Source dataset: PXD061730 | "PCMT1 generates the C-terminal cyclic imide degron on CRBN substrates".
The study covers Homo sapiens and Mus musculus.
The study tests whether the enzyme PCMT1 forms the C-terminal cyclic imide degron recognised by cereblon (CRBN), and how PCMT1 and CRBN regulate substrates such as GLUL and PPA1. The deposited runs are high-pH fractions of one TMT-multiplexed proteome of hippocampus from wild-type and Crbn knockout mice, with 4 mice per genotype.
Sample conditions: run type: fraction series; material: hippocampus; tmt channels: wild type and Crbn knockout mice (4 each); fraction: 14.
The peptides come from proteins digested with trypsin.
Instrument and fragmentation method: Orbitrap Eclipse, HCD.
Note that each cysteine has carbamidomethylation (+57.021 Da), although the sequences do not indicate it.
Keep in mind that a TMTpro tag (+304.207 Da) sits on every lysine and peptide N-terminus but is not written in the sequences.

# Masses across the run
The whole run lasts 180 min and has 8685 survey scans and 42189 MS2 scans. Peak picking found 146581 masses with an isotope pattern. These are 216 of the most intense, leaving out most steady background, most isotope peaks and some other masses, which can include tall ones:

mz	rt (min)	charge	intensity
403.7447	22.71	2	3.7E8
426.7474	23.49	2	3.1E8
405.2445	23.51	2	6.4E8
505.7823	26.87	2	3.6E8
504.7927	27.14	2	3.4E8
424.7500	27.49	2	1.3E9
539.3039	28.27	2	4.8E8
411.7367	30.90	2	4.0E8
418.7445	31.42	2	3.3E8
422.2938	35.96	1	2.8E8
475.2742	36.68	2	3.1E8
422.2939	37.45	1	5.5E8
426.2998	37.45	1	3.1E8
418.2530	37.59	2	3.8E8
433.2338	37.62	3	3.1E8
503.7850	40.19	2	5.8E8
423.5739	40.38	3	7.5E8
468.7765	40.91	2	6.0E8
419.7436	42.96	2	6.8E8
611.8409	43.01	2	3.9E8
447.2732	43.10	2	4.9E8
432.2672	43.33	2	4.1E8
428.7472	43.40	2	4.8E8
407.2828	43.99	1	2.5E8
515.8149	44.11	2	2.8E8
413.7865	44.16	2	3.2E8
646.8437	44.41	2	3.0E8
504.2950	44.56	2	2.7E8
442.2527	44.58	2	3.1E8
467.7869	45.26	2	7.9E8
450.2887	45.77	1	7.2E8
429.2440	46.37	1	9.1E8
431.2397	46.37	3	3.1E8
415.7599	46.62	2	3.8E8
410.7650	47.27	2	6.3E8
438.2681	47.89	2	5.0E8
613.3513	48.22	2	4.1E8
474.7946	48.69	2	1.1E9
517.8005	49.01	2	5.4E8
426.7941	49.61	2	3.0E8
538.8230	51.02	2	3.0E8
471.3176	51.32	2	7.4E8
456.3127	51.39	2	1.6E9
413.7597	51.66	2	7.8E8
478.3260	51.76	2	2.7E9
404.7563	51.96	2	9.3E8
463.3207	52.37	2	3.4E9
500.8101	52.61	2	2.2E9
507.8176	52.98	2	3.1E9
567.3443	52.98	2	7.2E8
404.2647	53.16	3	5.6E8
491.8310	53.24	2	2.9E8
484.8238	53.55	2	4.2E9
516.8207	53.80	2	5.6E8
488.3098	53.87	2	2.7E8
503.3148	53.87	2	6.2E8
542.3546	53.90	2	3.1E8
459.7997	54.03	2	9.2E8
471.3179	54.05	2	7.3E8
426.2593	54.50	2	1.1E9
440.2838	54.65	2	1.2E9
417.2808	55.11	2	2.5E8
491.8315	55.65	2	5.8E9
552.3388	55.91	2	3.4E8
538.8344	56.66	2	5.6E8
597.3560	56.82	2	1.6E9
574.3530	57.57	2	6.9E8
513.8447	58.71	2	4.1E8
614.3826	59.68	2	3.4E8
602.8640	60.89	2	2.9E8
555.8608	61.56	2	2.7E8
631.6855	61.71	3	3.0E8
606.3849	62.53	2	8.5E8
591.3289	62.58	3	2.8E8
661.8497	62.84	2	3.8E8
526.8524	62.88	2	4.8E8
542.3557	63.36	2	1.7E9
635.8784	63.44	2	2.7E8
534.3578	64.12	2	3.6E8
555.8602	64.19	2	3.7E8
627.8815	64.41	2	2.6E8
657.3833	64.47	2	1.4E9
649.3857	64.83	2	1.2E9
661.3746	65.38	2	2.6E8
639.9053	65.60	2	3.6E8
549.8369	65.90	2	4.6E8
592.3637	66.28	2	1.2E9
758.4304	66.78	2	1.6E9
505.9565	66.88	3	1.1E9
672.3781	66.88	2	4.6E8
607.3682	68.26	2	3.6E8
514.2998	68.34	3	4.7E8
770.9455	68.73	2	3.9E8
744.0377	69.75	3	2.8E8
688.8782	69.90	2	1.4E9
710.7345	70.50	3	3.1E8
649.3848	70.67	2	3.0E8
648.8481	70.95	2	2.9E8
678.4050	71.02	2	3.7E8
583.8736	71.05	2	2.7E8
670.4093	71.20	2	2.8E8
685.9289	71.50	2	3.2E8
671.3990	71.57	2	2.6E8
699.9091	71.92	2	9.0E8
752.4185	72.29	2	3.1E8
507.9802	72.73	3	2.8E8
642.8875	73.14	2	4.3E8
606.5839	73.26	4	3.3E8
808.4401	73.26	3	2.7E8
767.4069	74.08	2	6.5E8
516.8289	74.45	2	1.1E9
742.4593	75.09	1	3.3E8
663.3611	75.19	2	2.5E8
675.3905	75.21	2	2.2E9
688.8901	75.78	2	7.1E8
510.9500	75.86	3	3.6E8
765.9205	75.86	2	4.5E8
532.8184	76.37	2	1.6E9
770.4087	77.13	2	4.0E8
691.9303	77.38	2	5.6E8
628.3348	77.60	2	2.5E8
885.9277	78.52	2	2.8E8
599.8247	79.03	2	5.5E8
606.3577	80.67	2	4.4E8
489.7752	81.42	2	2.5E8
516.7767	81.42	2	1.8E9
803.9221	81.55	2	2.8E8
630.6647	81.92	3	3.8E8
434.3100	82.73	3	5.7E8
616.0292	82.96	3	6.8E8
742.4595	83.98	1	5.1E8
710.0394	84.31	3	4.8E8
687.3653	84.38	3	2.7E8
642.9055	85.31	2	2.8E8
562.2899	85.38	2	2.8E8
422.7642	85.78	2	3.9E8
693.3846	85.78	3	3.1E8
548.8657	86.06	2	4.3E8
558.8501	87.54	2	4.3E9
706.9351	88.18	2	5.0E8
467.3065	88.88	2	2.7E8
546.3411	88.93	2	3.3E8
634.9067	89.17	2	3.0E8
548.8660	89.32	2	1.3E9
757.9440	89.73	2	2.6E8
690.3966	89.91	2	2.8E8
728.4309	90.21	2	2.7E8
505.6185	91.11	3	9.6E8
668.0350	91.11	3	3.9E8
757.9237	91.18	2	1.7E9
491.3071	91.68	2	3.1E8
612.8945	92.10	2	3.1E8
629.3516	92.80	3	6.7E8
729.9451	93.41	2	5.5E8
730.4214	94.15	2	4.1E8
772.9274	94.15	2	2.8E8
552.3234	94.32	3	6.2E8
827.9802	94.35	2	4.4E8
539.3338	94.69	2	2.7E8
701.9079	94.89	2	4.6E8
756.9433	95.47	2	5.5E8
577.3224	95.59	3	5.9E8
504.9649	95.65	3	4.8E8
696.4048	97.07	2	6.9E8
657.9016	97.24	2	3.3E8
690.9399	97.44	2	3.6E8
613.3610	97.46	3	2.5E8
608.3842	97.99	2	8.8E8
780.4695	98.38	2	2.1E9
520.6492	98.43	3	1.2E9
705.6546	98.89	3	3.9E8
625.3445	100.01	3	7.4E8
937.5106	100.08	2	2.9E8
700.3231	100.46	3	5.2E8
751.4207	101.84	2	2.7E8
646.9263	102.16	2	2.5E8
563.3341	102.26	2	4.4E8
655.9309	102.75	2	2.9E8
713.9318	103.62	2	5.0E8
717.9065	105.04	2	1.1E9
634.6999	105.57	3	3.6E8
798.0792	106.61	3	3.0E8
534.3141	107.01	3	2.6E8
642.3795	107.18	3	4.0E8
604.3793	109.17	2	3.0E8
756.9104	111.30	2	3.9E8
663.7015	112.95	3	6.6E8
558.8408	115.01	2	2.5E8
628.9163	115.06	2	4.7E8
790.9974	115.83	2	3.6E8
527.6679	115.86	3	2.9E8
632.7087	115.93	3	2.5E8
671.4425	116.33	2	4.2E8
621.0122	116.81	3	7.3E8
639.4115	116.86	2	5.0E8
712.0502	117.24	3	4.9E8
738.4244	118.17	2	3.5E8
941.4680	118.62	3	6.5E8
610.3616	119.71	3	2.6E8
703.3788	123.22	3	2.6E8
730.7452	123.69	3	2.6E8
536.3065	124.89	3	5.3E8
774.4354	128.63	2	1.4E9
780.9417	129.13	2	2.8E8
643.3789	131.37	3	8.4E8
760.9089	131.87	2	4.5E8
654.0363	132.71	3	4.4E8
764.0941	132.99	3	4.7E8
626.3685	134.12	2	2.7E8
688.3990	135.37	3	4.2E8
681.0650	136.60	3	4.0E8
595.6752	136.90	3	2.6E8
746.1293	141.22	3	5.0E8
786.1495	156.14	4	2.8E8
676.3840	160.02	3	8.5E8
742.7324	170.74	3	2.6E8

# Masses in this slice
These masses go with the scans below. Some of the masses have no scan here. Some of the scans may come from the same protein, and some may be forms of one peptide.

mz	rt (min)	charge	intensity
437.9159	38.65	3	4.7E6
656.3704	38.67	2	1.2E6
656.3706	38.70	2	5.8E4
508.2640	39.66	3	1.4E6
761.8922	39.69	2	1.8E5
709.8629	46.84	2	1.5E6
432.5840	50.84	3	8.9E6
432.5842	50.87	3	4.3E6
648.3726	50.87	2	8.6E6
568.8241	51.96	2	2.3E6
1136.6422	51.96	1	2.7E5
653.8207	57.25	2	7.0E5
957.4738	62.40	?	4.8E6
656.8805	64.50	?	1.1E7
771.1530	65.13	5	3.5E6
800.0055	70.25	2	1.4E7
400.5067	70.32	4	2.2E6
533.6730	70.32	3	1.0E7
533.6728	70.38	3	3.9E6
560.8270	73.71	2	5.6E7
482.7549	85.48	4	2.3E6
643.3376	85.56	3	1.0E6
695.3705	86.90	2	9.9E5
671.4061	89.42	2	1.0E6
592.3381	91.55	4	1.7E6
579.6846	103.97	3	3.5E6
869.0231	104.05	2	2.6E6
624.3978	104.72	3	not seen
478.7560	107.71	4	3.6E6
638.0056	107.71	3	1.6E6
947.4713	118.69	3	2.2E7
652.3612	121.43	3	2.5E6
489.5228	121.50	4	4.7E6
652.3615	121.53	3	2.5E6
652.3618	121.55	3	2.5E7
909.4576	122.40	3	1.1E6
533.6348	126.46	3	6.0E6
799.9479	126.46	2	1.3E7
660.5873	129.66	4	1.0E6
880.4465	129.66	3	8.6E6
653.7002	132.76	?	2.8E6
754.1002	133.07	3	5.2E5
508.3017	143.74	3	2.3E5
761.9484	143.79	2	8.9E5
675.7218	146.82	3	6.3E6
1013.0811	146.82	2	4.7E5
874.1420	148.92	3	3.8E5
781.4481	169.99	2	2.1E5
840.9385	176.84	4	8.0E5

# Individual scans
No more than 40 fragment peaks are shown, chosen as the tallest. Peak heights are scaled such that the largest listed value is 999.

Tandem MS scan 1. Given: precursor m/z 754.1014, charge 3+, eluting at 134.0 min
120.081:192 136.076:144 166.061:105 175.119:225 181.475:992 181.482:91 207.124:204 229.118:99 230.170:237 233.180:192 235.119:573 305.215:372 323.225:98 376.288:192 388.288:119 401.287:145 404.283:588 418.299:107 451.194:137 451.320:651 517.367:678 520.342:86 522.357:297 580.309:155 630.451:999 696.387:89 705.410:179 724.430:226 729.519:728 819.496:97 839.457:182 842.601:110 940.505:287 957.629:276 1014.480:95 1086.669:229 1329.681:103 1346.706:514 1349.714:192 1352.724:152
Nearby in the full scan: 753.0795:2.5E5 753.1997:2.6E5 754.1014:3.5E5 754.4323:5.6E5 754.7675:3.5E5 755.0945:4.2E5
Best match: VLLVIDEPHTDW(ox)AK
Confidence in the match: fairly confident
Ions assigned:
- y1, 451.320
- y2, 522.357
- y3, 724.430
- y4, 839.457
- y5, 940.505
- b1, 404.283
- b2, 517.367
- b3, 630.451
- b4, 729.519
- b5, 842.601
- b6, 957.629
- b7, 1086.669
- a1, 376.288
- int PH-CO, 207.124
- int ID, 229.118
- int PH, 235.119
- int PHTD, 451.194
- intact tag, 305.215

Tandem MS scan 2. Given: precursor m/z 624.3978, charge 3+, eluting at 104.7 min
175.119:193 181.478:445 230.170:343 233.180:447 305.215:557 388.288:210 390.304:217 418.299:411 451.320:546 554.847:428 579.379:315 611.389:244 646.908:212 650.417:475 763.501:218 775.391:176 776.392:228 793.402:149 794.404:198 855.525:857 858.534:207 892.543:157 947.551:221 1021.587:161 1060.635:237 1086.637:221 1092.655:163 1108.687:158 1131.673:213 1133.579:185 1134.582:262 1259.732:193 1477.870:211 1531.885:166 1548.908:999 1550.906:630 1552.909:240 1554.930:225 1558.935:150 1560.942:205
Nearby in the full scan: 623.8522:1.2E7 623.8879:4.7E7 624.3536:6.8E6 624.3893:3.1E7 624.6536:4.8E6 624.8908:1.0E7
Best match: LKEELAQK
Confidence in the match: confident
Ions assigned:
- y1, 451.320
- y2, 579.379
- y3, 650.417
- y4, 763.501
- y5, 892.543
- y6, 1021.587
- b1, 418.299
- b4, 1108.687
- b4++, 554.847
- b5++, 611.389
- b6++, 646.908
- a1, 390.304
- intact tag, 305.215

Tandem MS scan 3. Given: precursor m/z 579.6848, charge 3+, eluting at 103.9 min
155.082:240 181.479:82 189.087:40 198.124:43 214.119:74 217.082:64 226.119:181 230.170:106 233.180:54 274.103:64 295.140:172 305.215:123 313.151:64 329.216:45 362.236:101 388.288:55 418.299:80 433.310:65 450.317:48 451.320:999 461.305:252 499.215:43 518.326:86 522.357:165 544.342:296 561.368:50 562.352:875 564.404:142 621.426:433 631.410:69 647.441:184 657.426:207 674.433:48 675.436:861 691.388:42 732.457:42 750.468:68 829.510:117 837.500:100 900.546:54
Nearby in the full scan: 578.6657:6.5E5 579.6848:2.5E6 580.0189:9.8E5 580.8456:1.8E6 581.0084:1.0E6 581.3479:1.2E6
Best match: GVTLPGASEGIK
Confidence in the match: confident
Ions assigned:
- y1, 451.320
- y2, 564.404
- y3, 621.426
- y4, 750.468
- y5, 837.500
- b1, 362.236
- b2, 461.305
- b3, 562.352
- b4, 675.436
- b6, 829.510
- b7, 900.546
- y4-H2O, 732.457
- b3-H2O, 544.342
- b4-H2O, 657.426
- a2, 433.310
- a4, 647.441
- int PG, 155.082
- int SE-CO, 189.087
- int SE, 217.082
- int PGA, 226.119
- int SEG, 274.103
- int PGAS, 313.151
- int PGASEG, 499.215
- intact tag, 305.215

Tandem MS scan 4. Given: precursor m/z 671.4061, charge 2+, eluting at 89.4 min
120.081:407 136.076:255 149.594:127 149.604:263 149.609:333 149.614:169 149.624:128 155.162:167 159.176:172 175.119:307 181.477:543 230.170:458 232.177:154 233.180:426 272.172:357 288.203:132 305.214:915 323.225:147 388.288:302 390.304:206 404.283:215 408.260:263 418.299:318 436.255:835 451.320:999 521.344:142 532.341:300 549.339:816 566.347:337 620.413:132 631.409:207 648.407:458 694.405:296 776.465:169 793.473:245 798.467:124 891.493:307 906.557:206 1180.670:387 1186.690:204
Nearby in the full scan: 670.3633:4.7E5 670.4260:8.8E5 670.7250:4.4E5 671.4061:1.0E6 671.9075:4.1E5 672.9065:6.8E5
Best match: unidentified

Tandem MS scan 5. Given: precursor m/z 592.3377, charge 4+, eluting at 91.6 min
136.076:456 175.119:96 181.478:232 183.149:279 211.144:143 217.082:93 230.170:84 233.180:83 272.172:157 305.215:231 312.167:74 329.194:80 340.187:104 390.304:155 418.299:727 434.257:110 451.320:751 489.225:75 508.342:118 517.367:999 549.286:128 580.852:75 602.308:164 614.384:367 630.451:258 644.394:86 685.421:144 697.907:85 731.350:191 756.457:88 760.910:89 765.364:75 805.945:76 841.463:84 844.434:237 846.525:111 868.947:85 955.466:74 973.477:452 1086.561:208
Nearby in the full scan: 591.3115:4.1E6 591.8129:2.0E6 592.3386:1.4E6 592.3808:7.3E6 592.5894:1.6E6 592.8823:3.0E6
Best match: IVITDTGRPHSEAAYK
Confidence in the match: confident
Ions assigned:
- y1, 451.320
- y2, 614.384
- y3, 685.421
- y4, 756.457
- y11++, 760.910
- y13++, 868.947
- b1, 418.299
- b2, 517.367
- b3, 630.451
- b5, 846.525
- b8++, 580.852
- b10++, 697.907
- b12++, 805.945
- b13++, 841.463
- a1, 390.304
- int TD, 217.082
- imm Y, 136.076
- intact tag, 305.215

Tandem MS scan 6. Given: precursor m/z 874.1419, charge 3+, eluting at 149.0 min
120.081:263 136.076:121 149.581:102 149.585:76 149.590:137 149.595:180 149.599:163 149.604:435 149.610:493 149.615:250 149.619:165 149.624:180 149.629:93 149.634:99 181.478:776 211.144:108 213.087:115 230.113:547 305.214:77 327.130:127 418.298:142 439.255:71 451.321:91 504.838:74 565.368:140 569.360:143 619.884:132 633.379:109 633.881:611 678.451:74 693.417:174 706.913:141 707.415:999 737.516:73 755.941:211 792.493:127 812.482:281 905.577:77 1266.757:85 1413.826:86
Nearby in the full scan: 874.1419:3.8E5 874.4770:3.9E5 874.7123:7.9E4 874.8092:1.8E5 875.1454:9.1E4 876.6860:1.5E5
Best match: KLGTEEFPLIDQTFYPN
Confidence in the match: confident
Ions assigned:
- y2, 230.113
- b1, 737.516
- b4++, 504.838
- b5++, 569.360
- b6, 1266.757
- b6++, 633.881
- b7, 1413.826
- b7++, 707.415
- b8++, 755.941
- b9++, 812.482
- y2-NH3, 213.087
- int PL, 211.144
- int PLID, 439.255
- imm F, 120.081
- imm Y, 136.076
- intact tag, 305.214

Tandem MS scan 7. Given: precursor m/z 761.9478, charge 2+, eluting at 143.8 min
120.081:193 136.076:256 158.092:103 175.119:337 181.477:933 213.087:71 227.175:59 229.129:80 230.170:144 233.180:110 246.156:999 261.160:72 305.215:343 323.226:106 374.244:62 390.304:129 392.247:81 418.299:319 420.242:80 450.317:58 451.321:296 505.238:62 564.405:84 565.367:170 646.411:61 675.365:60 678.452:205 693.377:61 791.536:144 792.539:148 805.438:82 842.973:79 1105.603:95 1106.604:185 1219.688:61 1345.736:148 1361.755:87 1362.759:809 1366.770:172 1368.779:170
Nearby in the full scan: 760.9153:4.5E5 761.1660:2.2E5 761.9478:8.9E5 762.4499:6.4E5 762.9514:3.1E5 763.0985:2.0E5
Best match: LFLLINSGDAR
Confidence in the match: confident
Ions assigned:
- y1, 175.119
- y2, 246.156
- y5, 505.238
- y10, 1105.603
- b1, 418.299
- b2, 565.367
- b3, 678.452
- b4, 791.536
- y1-NH3, 158.092
- y2-NH3, 229.129
- a1, 390.304
- int FLL, 374.244
- imm F, 120.081
- intact tag, 305.215
- b4 isotope, 792.539

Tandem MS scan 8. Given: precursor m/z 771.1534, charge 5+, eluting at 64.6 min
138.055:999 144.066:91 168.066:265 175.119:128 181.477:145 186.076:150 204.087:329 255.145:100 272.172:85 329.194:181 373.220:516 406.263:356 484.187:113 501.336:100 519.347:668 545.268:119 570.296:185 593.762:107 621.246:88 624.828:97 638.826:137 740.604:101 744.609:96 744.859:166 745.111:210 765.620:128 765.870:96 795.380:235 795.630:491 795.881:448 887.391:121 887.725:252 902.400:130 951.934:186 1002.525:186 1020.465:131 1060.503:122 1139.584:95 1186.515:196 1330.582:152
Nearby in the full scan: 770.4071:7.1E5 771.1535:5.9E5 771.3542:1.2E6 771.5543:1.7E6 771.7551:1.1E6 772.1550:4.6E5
Best match: unknown

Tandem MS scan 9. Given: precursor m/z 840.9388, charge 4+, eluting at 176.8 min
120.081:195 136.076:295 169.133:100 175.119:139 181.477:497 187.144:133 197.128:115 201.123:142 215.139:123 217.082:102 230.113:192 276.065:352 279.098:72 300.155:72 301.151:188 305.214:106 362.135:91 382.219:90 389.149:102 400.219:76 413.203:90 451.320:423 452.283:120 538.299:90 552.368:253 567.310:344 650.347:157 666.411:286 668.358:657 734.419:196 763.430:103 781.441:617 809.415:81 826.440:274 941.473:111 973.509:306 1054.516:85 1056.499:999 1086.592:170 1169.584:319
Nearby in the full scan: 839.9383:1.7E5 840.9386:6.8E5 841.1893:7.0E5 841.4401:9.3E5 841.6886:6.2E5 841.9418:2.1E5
Best match: FDTLCDLYDTLTITQAVIFCNTK
Confidence in the match: confident
Ions assigned:
- y1, 451.320
- y2, 552.368
- y3, 666.411
- y4, 826.440
- y5, 973.509
- y6, 1086.592
- b1, 452.283
- b2, 567.310
- b3, 668.358
- b4, 781.441
- b5, 941.473
- b6, 1056.499
- b7, 1169.584
- y4-NH3, 809.415
- b3-H2O, 650.347
- b4-H2O, 763.430
- int TL-CO, 187.144
- int TL-H2O, 197.128
- int TL, 215.139
- int DT, 217.082
- int TQ, 230.113
- int CD, 276.065
- int YD, 279.098
- int TQA, 301.151
- int LCD, 389.149
- int TQAV, 400.219
- imm F, 120.081
- imm Y, 136.076
- intact tag, 305.214

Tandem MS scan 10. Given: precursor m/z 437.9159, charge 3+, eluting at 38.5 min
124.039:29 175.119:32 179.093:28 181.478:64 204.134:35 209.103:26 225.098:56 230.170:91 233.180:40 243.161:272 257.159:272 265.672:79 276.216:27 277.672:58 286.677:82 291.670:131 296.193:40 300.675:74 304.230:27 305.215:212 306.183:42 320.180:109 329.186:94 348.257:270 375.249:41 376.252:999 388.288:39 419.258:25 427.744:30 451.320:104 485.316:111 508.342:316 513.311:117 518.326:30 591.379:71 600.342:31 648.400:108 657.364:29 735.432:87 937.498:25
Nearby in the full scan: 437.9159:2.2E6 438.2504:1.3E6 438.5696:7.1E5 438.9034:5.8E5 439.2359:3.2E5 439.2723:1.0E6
Best match: AHSGM(ox)GK
Confidence in the match: confident
Ions assigned:
- y1, 451.320
- y2, 508.342
- b1, 376.252
- b2, 513.311
- b2++, 257.159
- b3, 600.342
- b3++, 300.675
- b4, 657.364
- b4++, 329.186
- y3-CH4SO, 591.379
- y4-CH4SO, 648.400
- y5-CH4SO, 735.432
- b3-H2O++, 291.670
- b4-H2O++, 320.180
- a1, 348.257
- a2, 485.316
- int HS, 225.098
- intact tag, 305.215

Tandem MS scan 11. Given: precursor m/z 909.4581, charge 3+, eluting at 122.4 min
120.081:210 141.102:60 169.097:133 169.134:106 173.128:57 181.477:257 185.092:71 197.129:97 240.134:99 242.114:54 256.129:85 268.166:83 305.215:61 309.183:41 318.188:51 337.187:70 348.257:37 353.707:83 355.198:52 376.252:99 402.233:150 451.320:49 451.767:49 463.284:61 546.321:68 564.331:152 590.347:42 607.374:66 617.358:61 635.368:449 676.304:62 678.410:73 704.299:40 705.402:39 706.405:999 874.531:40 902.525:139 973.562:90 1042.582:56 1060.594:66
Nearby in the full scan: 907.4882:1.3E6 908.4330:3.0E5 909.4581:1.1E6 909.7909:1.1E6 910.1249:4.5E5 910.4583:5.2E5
Best match: ASTAAPVASPAAPSPGSSGGGGFFSSLS
Confidence in the match: fairly confident
Ions assigned:
- b1, 376.252
- b2, 463.284
- b3, 564.331
- b4, 635.368
- b5, 706.405
- b7, 902.525
- b8, 973.562
- b9, 1060.594
- b3-H2O, 546.321
- b4-H2O, 617.358
- b9-H2O, 1042.582
- a1, 348.257
- a4, 607.374
- a5, 678.410
- a7, 874.531
- int AP-CO, 141.102
- int AP, 169.097
- int PV-CO, 169.134
- int SP, 185.092
- int PV, 197.129
- int AAP, 240.134
- int SPG, 242.114
- int ASP, 256.129
- int APV, 268.166
- int PAAP, 337.187
- int PVAS, 355.198
- imm F, 120.081
- intact tag, 305.215

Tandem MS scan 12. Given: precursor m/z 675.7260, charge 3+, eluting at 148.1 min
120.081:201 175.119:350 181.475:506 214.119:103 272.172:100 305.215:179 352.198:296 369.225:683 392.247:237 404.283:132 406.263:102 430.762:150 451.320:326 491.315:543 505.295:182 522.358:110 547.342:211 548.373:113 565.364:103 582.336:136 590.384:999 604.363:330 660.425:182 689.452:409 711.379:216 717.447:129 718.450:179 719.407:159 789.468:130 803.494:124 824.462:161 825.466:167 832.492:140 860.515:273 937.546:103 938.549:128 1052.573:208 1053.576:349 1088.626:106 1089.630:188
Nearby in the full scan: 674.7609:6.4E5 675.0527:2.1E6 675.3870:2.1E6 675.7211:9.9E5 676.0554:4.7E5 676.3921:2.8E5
Best match: SVVVNGIDLLENVPPR
Confidence in the match: confident
Ions assigned:
- y1, 175.119
- y2, 272.172
- y3, 369.225
- y5, 582.336
- y6, 711.379
- y7, 824.462
- y8, 937.546
- y9, 1052.573
- b1, 392.247
- b2, 491.315
- b3, 590.384
- b4, 689.452
- b5, 803.494
- b6, 860.515
- b8, 1088.626
- y3-NH3, 352.198
- int VN, 214.119
- intact tag, 305.215
- y7 isotope, 825.466

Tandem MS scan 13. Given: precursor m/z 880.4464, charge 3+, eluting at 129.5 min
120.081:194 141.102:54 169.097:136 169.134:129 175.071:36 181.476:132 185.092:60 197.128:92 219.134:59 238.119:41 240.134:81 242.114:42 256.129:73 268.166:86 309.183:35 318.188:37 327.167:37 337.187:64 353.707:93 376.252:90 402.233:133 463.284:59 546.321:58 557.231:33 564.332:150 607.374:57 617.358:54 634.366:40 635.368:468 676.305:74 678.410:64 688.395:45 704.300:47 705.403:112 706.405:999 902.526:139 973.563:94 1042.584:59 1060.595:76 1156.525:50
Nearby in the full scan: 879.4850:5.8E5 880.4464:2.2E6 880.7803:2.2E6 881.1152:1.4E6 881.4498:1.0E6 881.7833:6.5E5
Compared with scan 11, this peptide measures about 87.04 Da lighter. Recurring here: scan 11's b1, b2, b3, b4, b5, b7, b8 and b9.
Best match: ASTAAPVASPAAPSPGSSGGGGFFSSL
Confidence in the match: fairly confident
Ions assigned:
- y2, 219.134
- y13, 1156.525
- b1, 376.252
- b2, 463.284
- b3, 564.332
- b4, 635.368
- b5, 706.405
- b7, 902.526
- b8, 973.563
- b9, 1060.595
- b3-H2O, 546.321
- b4-H2O, 617.358
- b5-H2O, 688.395
- b9-H2O, 1042.584
- a4, 607.374
- a5, 678.410
- int AP-CO, 141.102
- int AP, 169.097
- int PV-CO, 169.134
- int SS, 175.071
- int SP, 185.092
- int PV, 197.128
- int ASP-H2O, 238.119
- int AAP, 240.134
- int SPG, 242.114
- int ASP, 256.129
- int APV, 268.166
- int ASPA, 327.167
- int PAAP, 337.187
- imm F, 120.081

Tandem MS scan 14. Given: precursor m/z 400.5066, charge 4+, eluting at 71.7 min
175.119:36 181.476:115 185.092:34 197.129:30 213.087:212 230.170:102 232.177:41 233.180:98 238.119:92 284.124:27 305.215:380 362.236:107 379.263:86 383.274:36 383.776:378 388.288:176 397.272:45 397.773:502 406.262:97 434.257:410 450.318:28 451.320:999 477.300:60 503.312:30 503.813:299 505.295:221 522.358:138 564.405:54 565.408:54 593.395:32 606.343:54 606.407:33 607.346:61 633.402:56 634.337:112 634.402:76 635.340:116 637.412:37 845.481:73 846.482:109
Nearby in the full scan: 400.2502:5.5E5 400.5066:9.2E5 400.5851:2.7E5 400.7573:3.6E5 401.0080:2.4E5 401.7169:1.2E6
Best match: GKPDAAK
Confidence in the match: confident
Ions assigned:
- y1, 451.320
- y2, 522.358
- y3, 593.395
- b1, 362.236
- b2++, 397.773
- b4++, 503.813
- int PDA, 284.124
- intact tag, 305.215

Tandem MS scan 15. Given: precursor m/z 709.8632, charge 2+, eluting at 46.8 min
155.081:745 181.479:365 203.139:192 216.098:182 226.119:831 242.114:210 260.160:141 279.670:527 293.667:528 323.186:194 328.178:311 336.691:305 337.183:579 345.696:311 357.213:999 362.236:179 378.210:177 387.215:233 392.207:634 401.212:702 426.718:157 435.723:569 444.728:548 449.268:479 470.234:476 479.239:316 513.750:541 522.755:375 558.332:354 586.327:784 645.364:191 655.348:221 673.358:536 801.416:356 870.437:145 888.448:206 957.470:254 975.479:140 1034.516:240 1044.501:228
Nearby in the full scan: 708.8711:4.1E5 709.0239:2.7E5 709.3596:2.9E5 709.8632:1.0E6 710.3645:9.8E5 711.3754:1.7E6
Best match: GSHSQSSSPGAL
Confidence in the match: confident
Ions assigned:
- y2, 203.139
- y3, 260.160
- y4, 357.213
- b1, 362.236
- b2, 449.268
- b3, 586.327
- b4, 673.358
- b5, 801.416
- b6, 888.448
- b6++, 444.728
- b7, 975.479
- b4-H2O, 655.348
- b6-H2O, 870.437
- b6-H2O++, 435.723
- b7-H2O, 957.470
- b7-H2O++, 479.239
- b8-H2O, 1044.501
- b8-H2O++, 522.755
- a3, 558.332
- a4, 645.364
- int PG, 155.081
- int SQ, 216.098
- int PGA, 226.119
- int SPG, 242.114

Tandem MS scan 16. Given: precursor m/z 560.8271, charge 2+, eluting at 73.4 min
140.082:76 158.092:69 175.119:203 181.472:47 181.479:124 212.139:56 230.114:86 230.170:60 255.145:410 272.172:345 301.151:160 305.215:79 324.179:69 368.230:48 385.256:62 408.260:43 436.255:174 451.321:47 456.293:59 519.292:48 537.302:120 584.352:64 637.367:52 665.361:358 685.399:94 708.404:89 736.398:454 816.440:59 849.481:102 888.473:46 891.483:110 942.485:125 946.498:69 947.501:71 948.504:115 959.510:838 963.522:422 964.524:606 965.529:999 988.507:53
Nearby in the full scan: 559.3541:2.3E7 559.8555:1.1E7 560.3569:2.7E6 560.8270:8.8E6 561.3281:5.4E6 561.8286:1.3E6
Best match: MTQALPR
Confidence in the match: confident
Ions assigned:
- y1, 175.119
- y2, 272.172
- y3, 385.256
- y4, 456.293
- y5, 584.352
- y6, 685.399
- b1, 436.255
- b2, 537.302
- b3, 665.361
- b4, 736.398
- b5, 849.481
- y1-NH3, 158.092
- y2-NH3, 255.145
- y3-NH3, 368.230
- b2-H2O, 519.292
- a1, 408.260
- a3, 637.367
- a4, 708.404
- int TQA, 301.151
- intact tag, 305.215

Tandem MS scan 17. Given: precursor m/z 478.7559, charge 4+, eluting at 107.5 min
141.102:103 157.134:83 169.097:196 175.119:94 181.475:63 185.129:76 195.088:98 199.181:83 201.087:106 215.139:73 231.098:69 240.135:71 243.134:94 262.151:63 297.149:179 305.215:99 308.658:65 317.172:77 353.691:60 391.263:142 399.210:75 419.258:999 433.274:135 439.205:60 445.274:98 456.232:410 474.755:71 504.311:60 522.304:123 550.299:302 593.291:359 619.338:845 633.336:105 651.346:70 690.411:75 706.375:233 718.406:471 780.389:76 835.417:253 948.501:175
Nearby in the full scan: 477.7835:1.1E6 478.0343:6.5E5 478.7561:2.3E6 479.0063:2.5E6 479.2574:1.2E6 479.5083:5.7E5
Best match: NMTEALLELHGHSR
Confidence in the match: confident
Ions assigned:
- y1, 175.119
- y2, 262.151
- y3, 399.210
- y4, 456.232
- y5, 593.291
- y5++, 297.149
- y6, 706.375
- y6++, 353.691
- y7, 835.417
- y8, 948.501
- y8++, 474.755
- b1, 419.258
- b2, 550.299
- b3, 651.346
- b4, 780.389
- y4-NH3, 439.205
- b3-H2O, 633.336
- a1, 391.263
- a2, 522.304
- int AL-CO, 157.134
- int AL, 185.129
- int HG, 195.088
- int EA, 201.087
- int LE-CO, 215.139
- int TE, 231.098
- int LE, 243.134
- intact tag, 305.215

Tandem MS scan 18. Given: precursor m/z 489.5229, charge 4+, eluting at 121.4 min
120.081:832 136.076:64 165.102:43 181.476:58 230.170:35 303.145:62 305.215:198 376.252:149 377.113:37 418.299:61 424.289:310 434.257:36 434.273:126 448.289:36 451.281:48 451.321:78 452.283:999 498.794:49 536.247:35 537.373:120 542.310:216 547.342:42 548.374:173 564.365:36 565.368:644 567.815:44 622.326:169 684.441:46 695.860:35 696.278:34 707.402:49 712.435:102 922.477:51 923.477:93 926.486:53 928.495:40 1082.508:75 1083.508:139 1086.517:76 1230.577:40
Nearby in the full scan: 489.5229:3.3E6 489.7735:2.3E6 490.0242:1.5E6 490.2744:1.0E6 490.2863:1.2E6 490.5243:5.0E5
Best match: FLFCSEYRPK
Confidence in the match: confident
Ions assigned:
- y1, 451.321
- y2, 548.374
- y4++, 434.273
- y5++, 498.794
- y6++, 542.310
- y7++, 622.326
- y8++, 695.860
- b1, 452.283
- b2, 565.368
- b3, 712.435
- a1, 424.289
- a2, 537.373
- a3, 684.441
- int CSE, 377.113
- int SEYR, 536.247
- imm F, 120.081
- imm Y, 136.076
- intact tag, 305.215

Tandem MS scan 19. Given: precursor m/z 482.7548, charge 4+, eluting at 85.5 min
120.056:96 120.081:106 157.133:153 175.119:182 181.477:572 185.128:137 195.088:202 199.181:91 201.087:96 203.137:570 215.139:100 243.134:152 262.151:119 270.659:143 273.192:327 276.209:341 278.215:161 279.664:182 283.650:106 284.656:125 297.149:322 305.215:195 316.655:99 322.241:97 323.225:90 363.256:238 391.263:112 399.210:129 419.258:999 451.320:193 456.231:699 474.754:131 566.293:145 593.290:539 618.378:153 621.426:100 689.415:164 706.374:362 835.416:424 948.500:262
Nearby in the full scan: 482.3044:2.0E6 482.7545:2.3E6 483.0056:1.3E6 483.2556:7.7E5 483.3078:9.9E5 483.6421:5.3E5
Against scan 17, this peptide measures about 16.00 Da heavier. Shared peaks include that scan's y3, y4, y5, y5++, y6, y7, y8 and y8++. Moved by the same mass: that scan's b2 to 566.293.
Best match: NM(ox)TEALLELHGHSR
Confidence in the match: confident
Ions assigned:
- y1, 175.119
- y2, 262.151
- y3, 399.210
- y4, 456.231
- y5, 593.290
- y5++, 297.149
- y6, 706.374
- y7, 835.416
- y8, 948.500
- y8++, 474.754
- b1, 419.258
- b2, 566.293
- a1, 391.263
- int AL-CO, 157.133
- int AL, 185.128
- int HG, 195.088
- int EA, 201.087
- int LE-CO, 215.139
- int LE, 243.134
- intact tag, 305.215

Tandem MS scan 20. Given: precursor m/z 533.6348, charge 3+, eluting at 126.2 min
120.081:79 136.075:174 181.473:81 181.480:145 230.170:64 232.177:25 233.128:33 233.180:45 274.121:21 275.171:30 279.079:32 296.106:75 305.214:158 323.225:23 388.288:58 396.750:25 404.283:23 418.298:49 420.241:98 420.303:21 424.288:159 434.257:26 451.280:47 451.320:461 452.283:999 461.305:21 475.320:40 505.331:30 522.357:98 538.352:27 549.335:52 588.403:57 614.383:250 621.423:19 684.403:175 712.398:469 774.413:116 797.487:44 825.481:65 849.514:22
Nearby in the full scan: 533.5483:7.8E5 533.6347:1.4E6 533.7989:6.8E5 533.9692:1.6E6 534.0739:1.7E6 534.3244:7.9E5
Best match: FPYLCYK
Confidence in the match: confident
Ions assigned:
- y1, 451.320
- y2, 614.383
- y3, 774.413
- b1, 452.283
- b2, 549.335
- b3, 712.398
- b4, 825.481
- a1, 424.288
- a3, 684.403
- a4, 797.487
- int LC, 274.121
- imm F, 120.081
- imm Y, 136.075
- intact tag, 305.214

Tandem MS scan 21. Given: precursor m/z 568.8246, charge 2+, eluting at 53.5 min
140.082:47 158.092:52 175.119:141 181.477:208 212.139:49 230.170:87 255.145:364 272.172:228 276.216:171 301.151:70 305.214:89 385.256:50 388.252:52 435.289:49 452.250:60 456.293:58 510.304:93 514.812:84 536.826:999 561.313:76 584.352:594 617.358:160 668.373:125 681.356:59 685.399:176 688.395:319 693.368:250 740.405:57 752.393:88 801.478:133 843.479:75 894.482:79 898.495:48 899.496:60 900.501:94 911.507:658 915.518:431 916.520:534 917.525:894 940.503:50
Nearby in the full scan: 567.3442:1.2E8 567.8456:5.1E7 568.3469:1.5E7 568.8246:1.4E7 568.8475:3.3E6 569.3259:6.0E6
Relative to scan 16, this peptide measures about 16.00 Da heavier. Recurring here: scan 16's y1, y2, y3, y4, y5 and y6. Moved by the same mass: that scan's b1 to 452.250, b3 to 681.356, b4 to 752.393.
Best match: M(ox)TQALPR
Confidence in the match: confident
Ions assigned:
- y1, 175.119
- y2, 272.172
- y3, 385.256
- y4, 456.293
- y5, 584.352
- y6, 685.399
- b1, 452.250
- b3, 681.356
- b4, 752.393
- y1-NH3, 158.092
- y2-NH3, 255.145
- y6-NH3, 668.373
- b3-CH4SO, 617.358
- b4-CH4SO, 688.395
- b5-CH4SO, 801.478
- p-CH4SO++, 536.826
- int TQA, 301.151
- intact tag, 305.214

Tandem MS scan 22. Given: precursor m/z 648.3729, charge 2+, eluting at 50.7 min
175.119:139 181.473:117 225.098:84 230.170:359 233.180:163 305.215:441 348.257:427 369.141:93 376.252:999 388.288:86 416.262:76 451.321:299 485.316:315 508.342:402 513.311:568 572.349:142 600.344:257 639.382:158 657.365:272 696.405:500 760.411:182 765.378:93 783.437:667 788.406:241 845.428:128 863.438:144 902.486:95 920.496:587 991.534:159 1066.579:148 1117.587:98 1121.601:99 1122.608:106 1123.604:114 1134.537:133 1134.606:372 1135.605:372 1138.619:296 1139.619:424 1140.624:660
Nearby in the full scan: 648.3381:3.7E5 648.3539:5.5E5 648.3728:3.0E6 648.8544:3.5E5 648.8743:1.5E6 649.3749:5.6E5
Relative to scan 10, this peptide measures about 15.99 Da lighter. Shared peaks include scan 10's b1, b2, b3, b4, y1 and y2.
Best match: AHSGMGK
Confidence in the match: confident
Ions assigned:
- y1, 451.321
- y2, 508.342
- y3, 639.382
- y4, 696.405
- y5, 783.437
- y6, 920.496
- b1, 376.252
- b2, 513.311
- b3, 600.344
- b4, 657.365
- b5, 788.406
- b6, 845.428
- y6-H2O, 902.486
- a1, 348.257
- a2, 485.316
- a3, 572.349
- a5, 760.411
- int HS, 225.098
- intact tag, 305.215

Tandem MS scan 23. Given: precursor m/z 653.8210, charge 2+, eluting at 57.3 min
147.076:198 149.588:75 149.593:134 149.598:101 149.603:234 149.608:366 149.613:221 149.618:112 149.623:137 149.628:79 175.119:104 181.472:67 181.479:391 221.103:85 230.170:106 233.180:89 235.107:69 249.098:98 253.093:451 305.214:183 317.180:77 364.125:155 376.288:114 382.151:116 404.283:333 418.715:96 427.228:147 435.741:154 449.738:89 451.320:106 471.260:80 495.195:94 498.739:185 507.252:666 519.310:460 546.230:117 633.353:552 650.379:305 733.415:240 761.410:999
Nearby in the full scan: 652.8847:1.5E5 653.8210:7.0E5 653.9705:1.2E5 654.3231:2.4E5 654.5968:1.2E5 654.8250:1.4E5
Best match: VDNQHDFQ
Confidence in the match: confident
Ions assigned:
- y1, 147.076
- y4, 546.230
- b1, 404.283
- b2, 519.310
- b3, 633.353
- b4, 761.410
- b5++, 449.738
- b6++, 507.252
- b6-NH3++, 498.739
- a1, 376.288
- a4, 733.415
- int HD, 253.093
- int DNQH, 495.195
- intact tag, 305.214

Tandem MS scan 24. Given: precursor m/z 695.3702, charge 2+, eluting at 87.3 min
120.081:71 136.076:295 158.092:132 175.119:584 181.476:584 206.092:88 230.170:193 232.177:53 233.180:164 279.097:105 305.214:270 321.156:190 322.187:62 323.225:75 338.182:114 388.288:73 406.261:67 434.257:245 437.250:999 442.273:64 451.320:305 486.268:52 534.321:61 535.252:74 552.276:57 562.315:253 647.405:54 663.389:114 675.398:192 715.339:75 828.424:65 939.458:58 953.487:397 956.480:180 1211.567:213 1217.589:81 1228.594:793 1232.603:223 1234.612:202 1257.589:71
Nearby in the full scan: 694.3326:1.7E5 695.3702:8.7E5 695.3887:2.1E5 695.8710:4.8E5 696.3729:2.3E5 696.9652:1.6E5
Best match: EQIYDVYR
Confidence in the match: confident
Ions assigned:
- y1, 175.119
- y2, 338.182
- y3, 437.250
- y4, 552.276
- y5, 715.339
- y6, 828.424
- y7, 956.480
- b1, 434.257
- b2, 562.315
- b3, 675.398
- b5, 953.487
- y1-NH3, 158.092
- y2-NH3, 321.156
- y4-NH3, 535.252
- y7-NH3, 939.458
- a1, 406.261
- a2, 534.321
- a3, 647.405
- int YD, 279.097
- imm Y, 136.076
- intact tag, 305.214

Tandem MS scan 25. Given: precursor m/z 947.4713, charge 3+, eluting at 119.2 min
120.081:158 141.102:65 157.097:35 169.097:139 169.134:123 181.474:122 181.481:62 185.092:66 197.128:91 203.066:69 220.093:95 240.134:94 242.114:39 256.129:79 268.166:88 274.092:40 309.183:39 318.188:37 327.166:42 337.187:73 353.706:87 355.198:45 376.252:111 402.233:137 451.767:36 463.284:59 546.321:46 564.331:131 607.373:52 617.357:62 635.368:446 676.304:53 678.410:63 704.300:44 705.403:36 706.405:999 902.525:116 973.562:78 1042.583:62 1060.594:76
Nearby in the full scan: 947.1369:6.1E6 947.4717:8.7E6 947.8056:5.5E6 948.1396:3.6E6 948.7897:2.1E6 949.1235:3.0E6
Against scan 11, the neutral mass is about 114.04 Da heavier. Shared peaks include scan 11's b1, b2, b3, b4, b5, b7, b8 and b9.
Best match: ASTAAPVASPAAPSPGSSGGGGFFSSLSN
Confidence in the match: fairly confident
Ions assigned:
- y2, 220.093
- b1, 376.252
- b2, 463.284
- b3, 564.331
- b4, 635.368
- b5, 706.405
- b7, 902.525
- b8, 973.562
- b9, 1060.594
- y2-NH3, 203.066
- b3-H2O, 546.321
- b4-H2O, 617.357
- b9-H2O, 1042.583
- a4, 607.373
- a5, 678.410
- int AP-CO, 141.102
- int SP-CO, 157.097
- int AP, 169.097
- int PV-CO, 169.134
- int SP, 185.092
- int PV, 197.128
- int AAP, 240.134
- int SPG, 242.114
- int ASP, 256.129
- int APV, 268.166
- int ASPA, 327.166
- int PAAP, 337.187
- int PVAS, 355.198
- imm F, 120.081

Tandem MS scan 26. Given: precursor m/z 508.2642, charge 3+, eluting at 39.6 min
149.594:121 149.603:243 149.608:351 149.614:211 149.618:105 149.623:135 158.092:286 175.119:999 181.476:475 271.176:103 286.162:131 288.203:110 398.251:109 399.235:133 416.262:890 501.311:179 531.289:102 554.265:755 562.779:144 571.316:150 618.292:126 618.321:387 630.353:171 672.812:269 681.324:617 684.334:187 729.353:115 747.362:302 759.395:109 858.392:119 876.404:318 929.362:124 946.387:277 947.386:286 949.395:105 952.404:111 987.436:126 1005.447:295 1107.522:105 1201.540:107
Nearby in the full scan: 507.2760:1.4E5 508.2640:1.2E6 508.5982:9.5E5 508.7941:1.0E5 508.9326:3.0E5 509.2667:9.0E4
Best match: GREEESDQIR
Confidence in the match: confident
Ions assigned:
- y1, 175.119
- y2, 288.203
- y3, 416.262
- y4, 531.289
- y5, 618.321
- y6, 747.362
- y7, 876.404
- y8, 1005.447
- b7, 1107.522
- b7++, 554.265
- b8++, 618.292
- y1-NH3, 158.092
- y2-NH3, 271.176
- y3-H2O, 398.251
- y3-NH3, 399.235
- y6-H2O, 729.353
- y7-H2O, 858.392
- y8-H2O, 987.436
- b2-NH3, 501.311
- b3-NH3, 630.353
- b4-NH3, 759.395

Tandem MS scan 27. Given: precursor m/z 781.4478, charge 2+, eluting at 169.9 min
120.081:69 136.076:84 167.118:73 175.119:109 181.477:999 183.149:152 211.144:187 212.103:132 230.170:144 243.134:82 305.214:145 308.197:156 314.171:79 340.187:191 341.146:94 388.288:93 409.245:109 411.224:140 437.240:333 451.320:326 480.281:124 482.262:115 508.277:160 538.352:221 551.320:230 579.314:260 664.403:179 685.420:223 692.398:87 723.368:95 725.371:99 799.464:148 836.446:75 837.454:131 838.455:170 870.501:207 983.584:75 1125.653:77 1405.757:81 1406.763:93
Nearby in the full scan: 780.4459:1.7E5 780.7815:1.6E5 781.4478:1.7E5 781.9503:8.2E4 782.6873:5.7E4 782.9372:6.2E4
Best match: no confident match

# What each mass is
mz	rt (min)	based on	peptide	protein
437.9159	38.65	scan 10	AHSGM(ox)GK	Syn1 (or a close relative)
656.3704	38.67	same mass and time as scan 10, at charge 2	AHSGM(ox)GK	Syn1 (or a close relative)
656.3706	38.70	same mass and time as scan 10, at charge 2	AHSGM(ox)GK	Syn1 (or a close relative)
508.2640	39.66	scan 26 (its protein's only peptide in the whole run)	GREEESDQIR	DHX38 (rests on one peptide)
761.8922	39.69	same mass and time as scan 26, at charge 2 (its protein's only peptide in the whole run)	GREEESDQIR	DHX38 (rests on one peptide)
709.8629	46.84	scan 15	GSHSQSSSPGAL	Syn1
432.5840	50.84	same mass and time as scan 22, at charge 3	AHSGMGK	Syn1 (or a close relative)
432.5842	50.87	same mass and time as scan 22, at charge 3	AHSGMGK	Syn1 (or a close relative)
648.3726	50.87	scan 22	AHSGMGK	Syn1 (or a close relative)
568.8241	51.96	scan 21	M(ox)TQALPR	Syn1
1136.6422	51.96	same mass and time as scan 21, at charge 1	M(ox)TQALPR	Syn1
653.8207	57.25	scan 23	VDNQHDFQ	Syn1
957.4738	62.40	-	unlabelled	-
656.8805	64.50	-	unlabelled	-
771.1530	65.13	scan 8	unlabelled	-
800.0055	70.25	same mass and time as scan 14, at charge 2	GKPDAAK	Hmgb1
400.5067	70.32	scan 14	GKPDAAK	Hmgb1
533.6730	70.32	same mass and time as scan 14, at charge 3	GKPDAAK	Hmgb1
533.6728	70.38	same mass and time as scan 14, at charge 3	GKPDAAK	Hmgb1
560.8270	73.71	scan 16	MTQALPR	Syn1
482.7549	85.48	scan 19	NM(ox)TEALLELHGHSR	Coro2b
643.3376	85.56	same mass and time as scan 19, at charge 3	NM(ox)TEALLELHGHSR	Coro2b
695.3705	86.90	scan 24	EQIYDVYR	Eif4a3
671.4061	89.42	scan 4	unlabelled	-
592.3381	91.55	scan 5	IVITDTGRPHSEAAYK	Cntnap4
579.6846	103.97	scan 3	GVTLPGASEGIK	Slc6a11
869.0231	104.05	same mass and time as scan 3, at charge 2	GVTLPGASEGIK	Slc6a11
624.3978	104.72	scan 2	LKEELAQK	Coro2b
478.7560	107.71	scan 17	NMTEALLELHGHSR	Coro2b
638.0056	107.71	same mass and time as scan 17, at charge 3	NMTEALLELHGHSR	Coro2b
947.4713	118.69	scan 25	ASTAAPVASPAAPSPGSSGGGGFFSSLSN	Syn1
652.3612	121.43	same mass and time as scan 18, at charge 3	FLFCSEYRPK	Hmgb1 (or a close relative)
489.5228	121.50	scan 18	FLFCSEYRPK	Hmgb1 (or a close relative)
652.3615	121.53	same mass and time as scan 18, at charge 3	FLFCSEYRPK	Hmgb1 (or a close relative)
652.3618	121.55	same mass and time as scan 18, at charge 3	FLFCSEYRPK	Hmgb1 (or a close relative)
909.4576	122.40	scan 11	ASTAAPVASPAAPSPGSSGGGGFFSSLS	Syn1
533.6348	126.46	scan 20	FPYLCYK	Slc6a11 (or a close relative)
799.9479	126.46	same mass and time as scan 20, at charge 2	FPYLCYK	Slc6a11 (or a close relative)
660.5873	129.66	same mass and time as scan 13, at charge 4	ASTAAPVASPAAPSPGSSGGGGFFSSL	Syn1
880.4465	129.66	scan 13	ASTAAPVASPAAPSPGSSGGGGFFSSL	Syn1
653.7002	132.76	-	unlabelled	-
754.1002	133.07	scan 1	VLLVIDEPHTDW(ox)AK	Syn1
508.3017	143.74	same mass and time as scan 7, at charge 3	LFLLINSGDAR	Cntnap4
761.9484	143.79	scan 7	LFLLINSGDAR	Cntnap4
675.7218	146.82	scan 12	SVVVNGIDLLENVPPR	Coro2b
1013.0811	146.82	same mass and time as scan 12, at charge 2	SVVVNGIDLLENVPPR	Coro2b
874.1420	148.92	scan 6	KLGTEEFPLIDQTFYPN	Syn1
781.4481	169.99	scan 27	unlabelled	-
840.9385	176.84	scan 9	FDTLCDLYDTLTITQAVIFCNTK	Eif4a3

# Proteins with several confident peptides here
- Scans 1, 6, 10, 11, 13, 15, 16, 21, 22, 23 and 25: 9 peptides of Synapsin-1 (Syn1, O88935). These scans cover residues 54-82, 115-128, 238-254, 273-279, 282-289, 414-420 and 431-442 of its 706 residues. 1 of the peptides could also come from a close relative.
- Scans 2, 12, 17 and 19: 3 peptides of Coronin-2B (Coro2b, Q8BH44). These scans cover residues 125-138, 418-433 and 452-459 of its 480 residues.
- Scans 3 and 20: 2 peptides of Sodium- and chloride-dependent GABA transporter 3 (Slc6a11, P31650). These scans cover residues 71-77 and 267-278 of its 627 residues. 1 of the peptides could also come from a close relative.
- Scans 5 and 7: 2 peptides of Contactin-associated protein-like 4 (Cntnap4, Q99P47). These scans cover residues 243-253 and 766-781 of its 1310 residues.
- Scans 9 and 24: 2 peptides of Eukaryotic initiation factor 4A-III (Eif4a3, Q91VC3). These scans cover residues 199-206 and 265-287 of its 411 residues.
- Scans 14 and 18: 2 peptides of High mobility group protein B1 (Hmgb1, P63158). These scans cover residues 103-112 and 166-172 of its 215 residues. 1 of the peptides could also come from a close relative.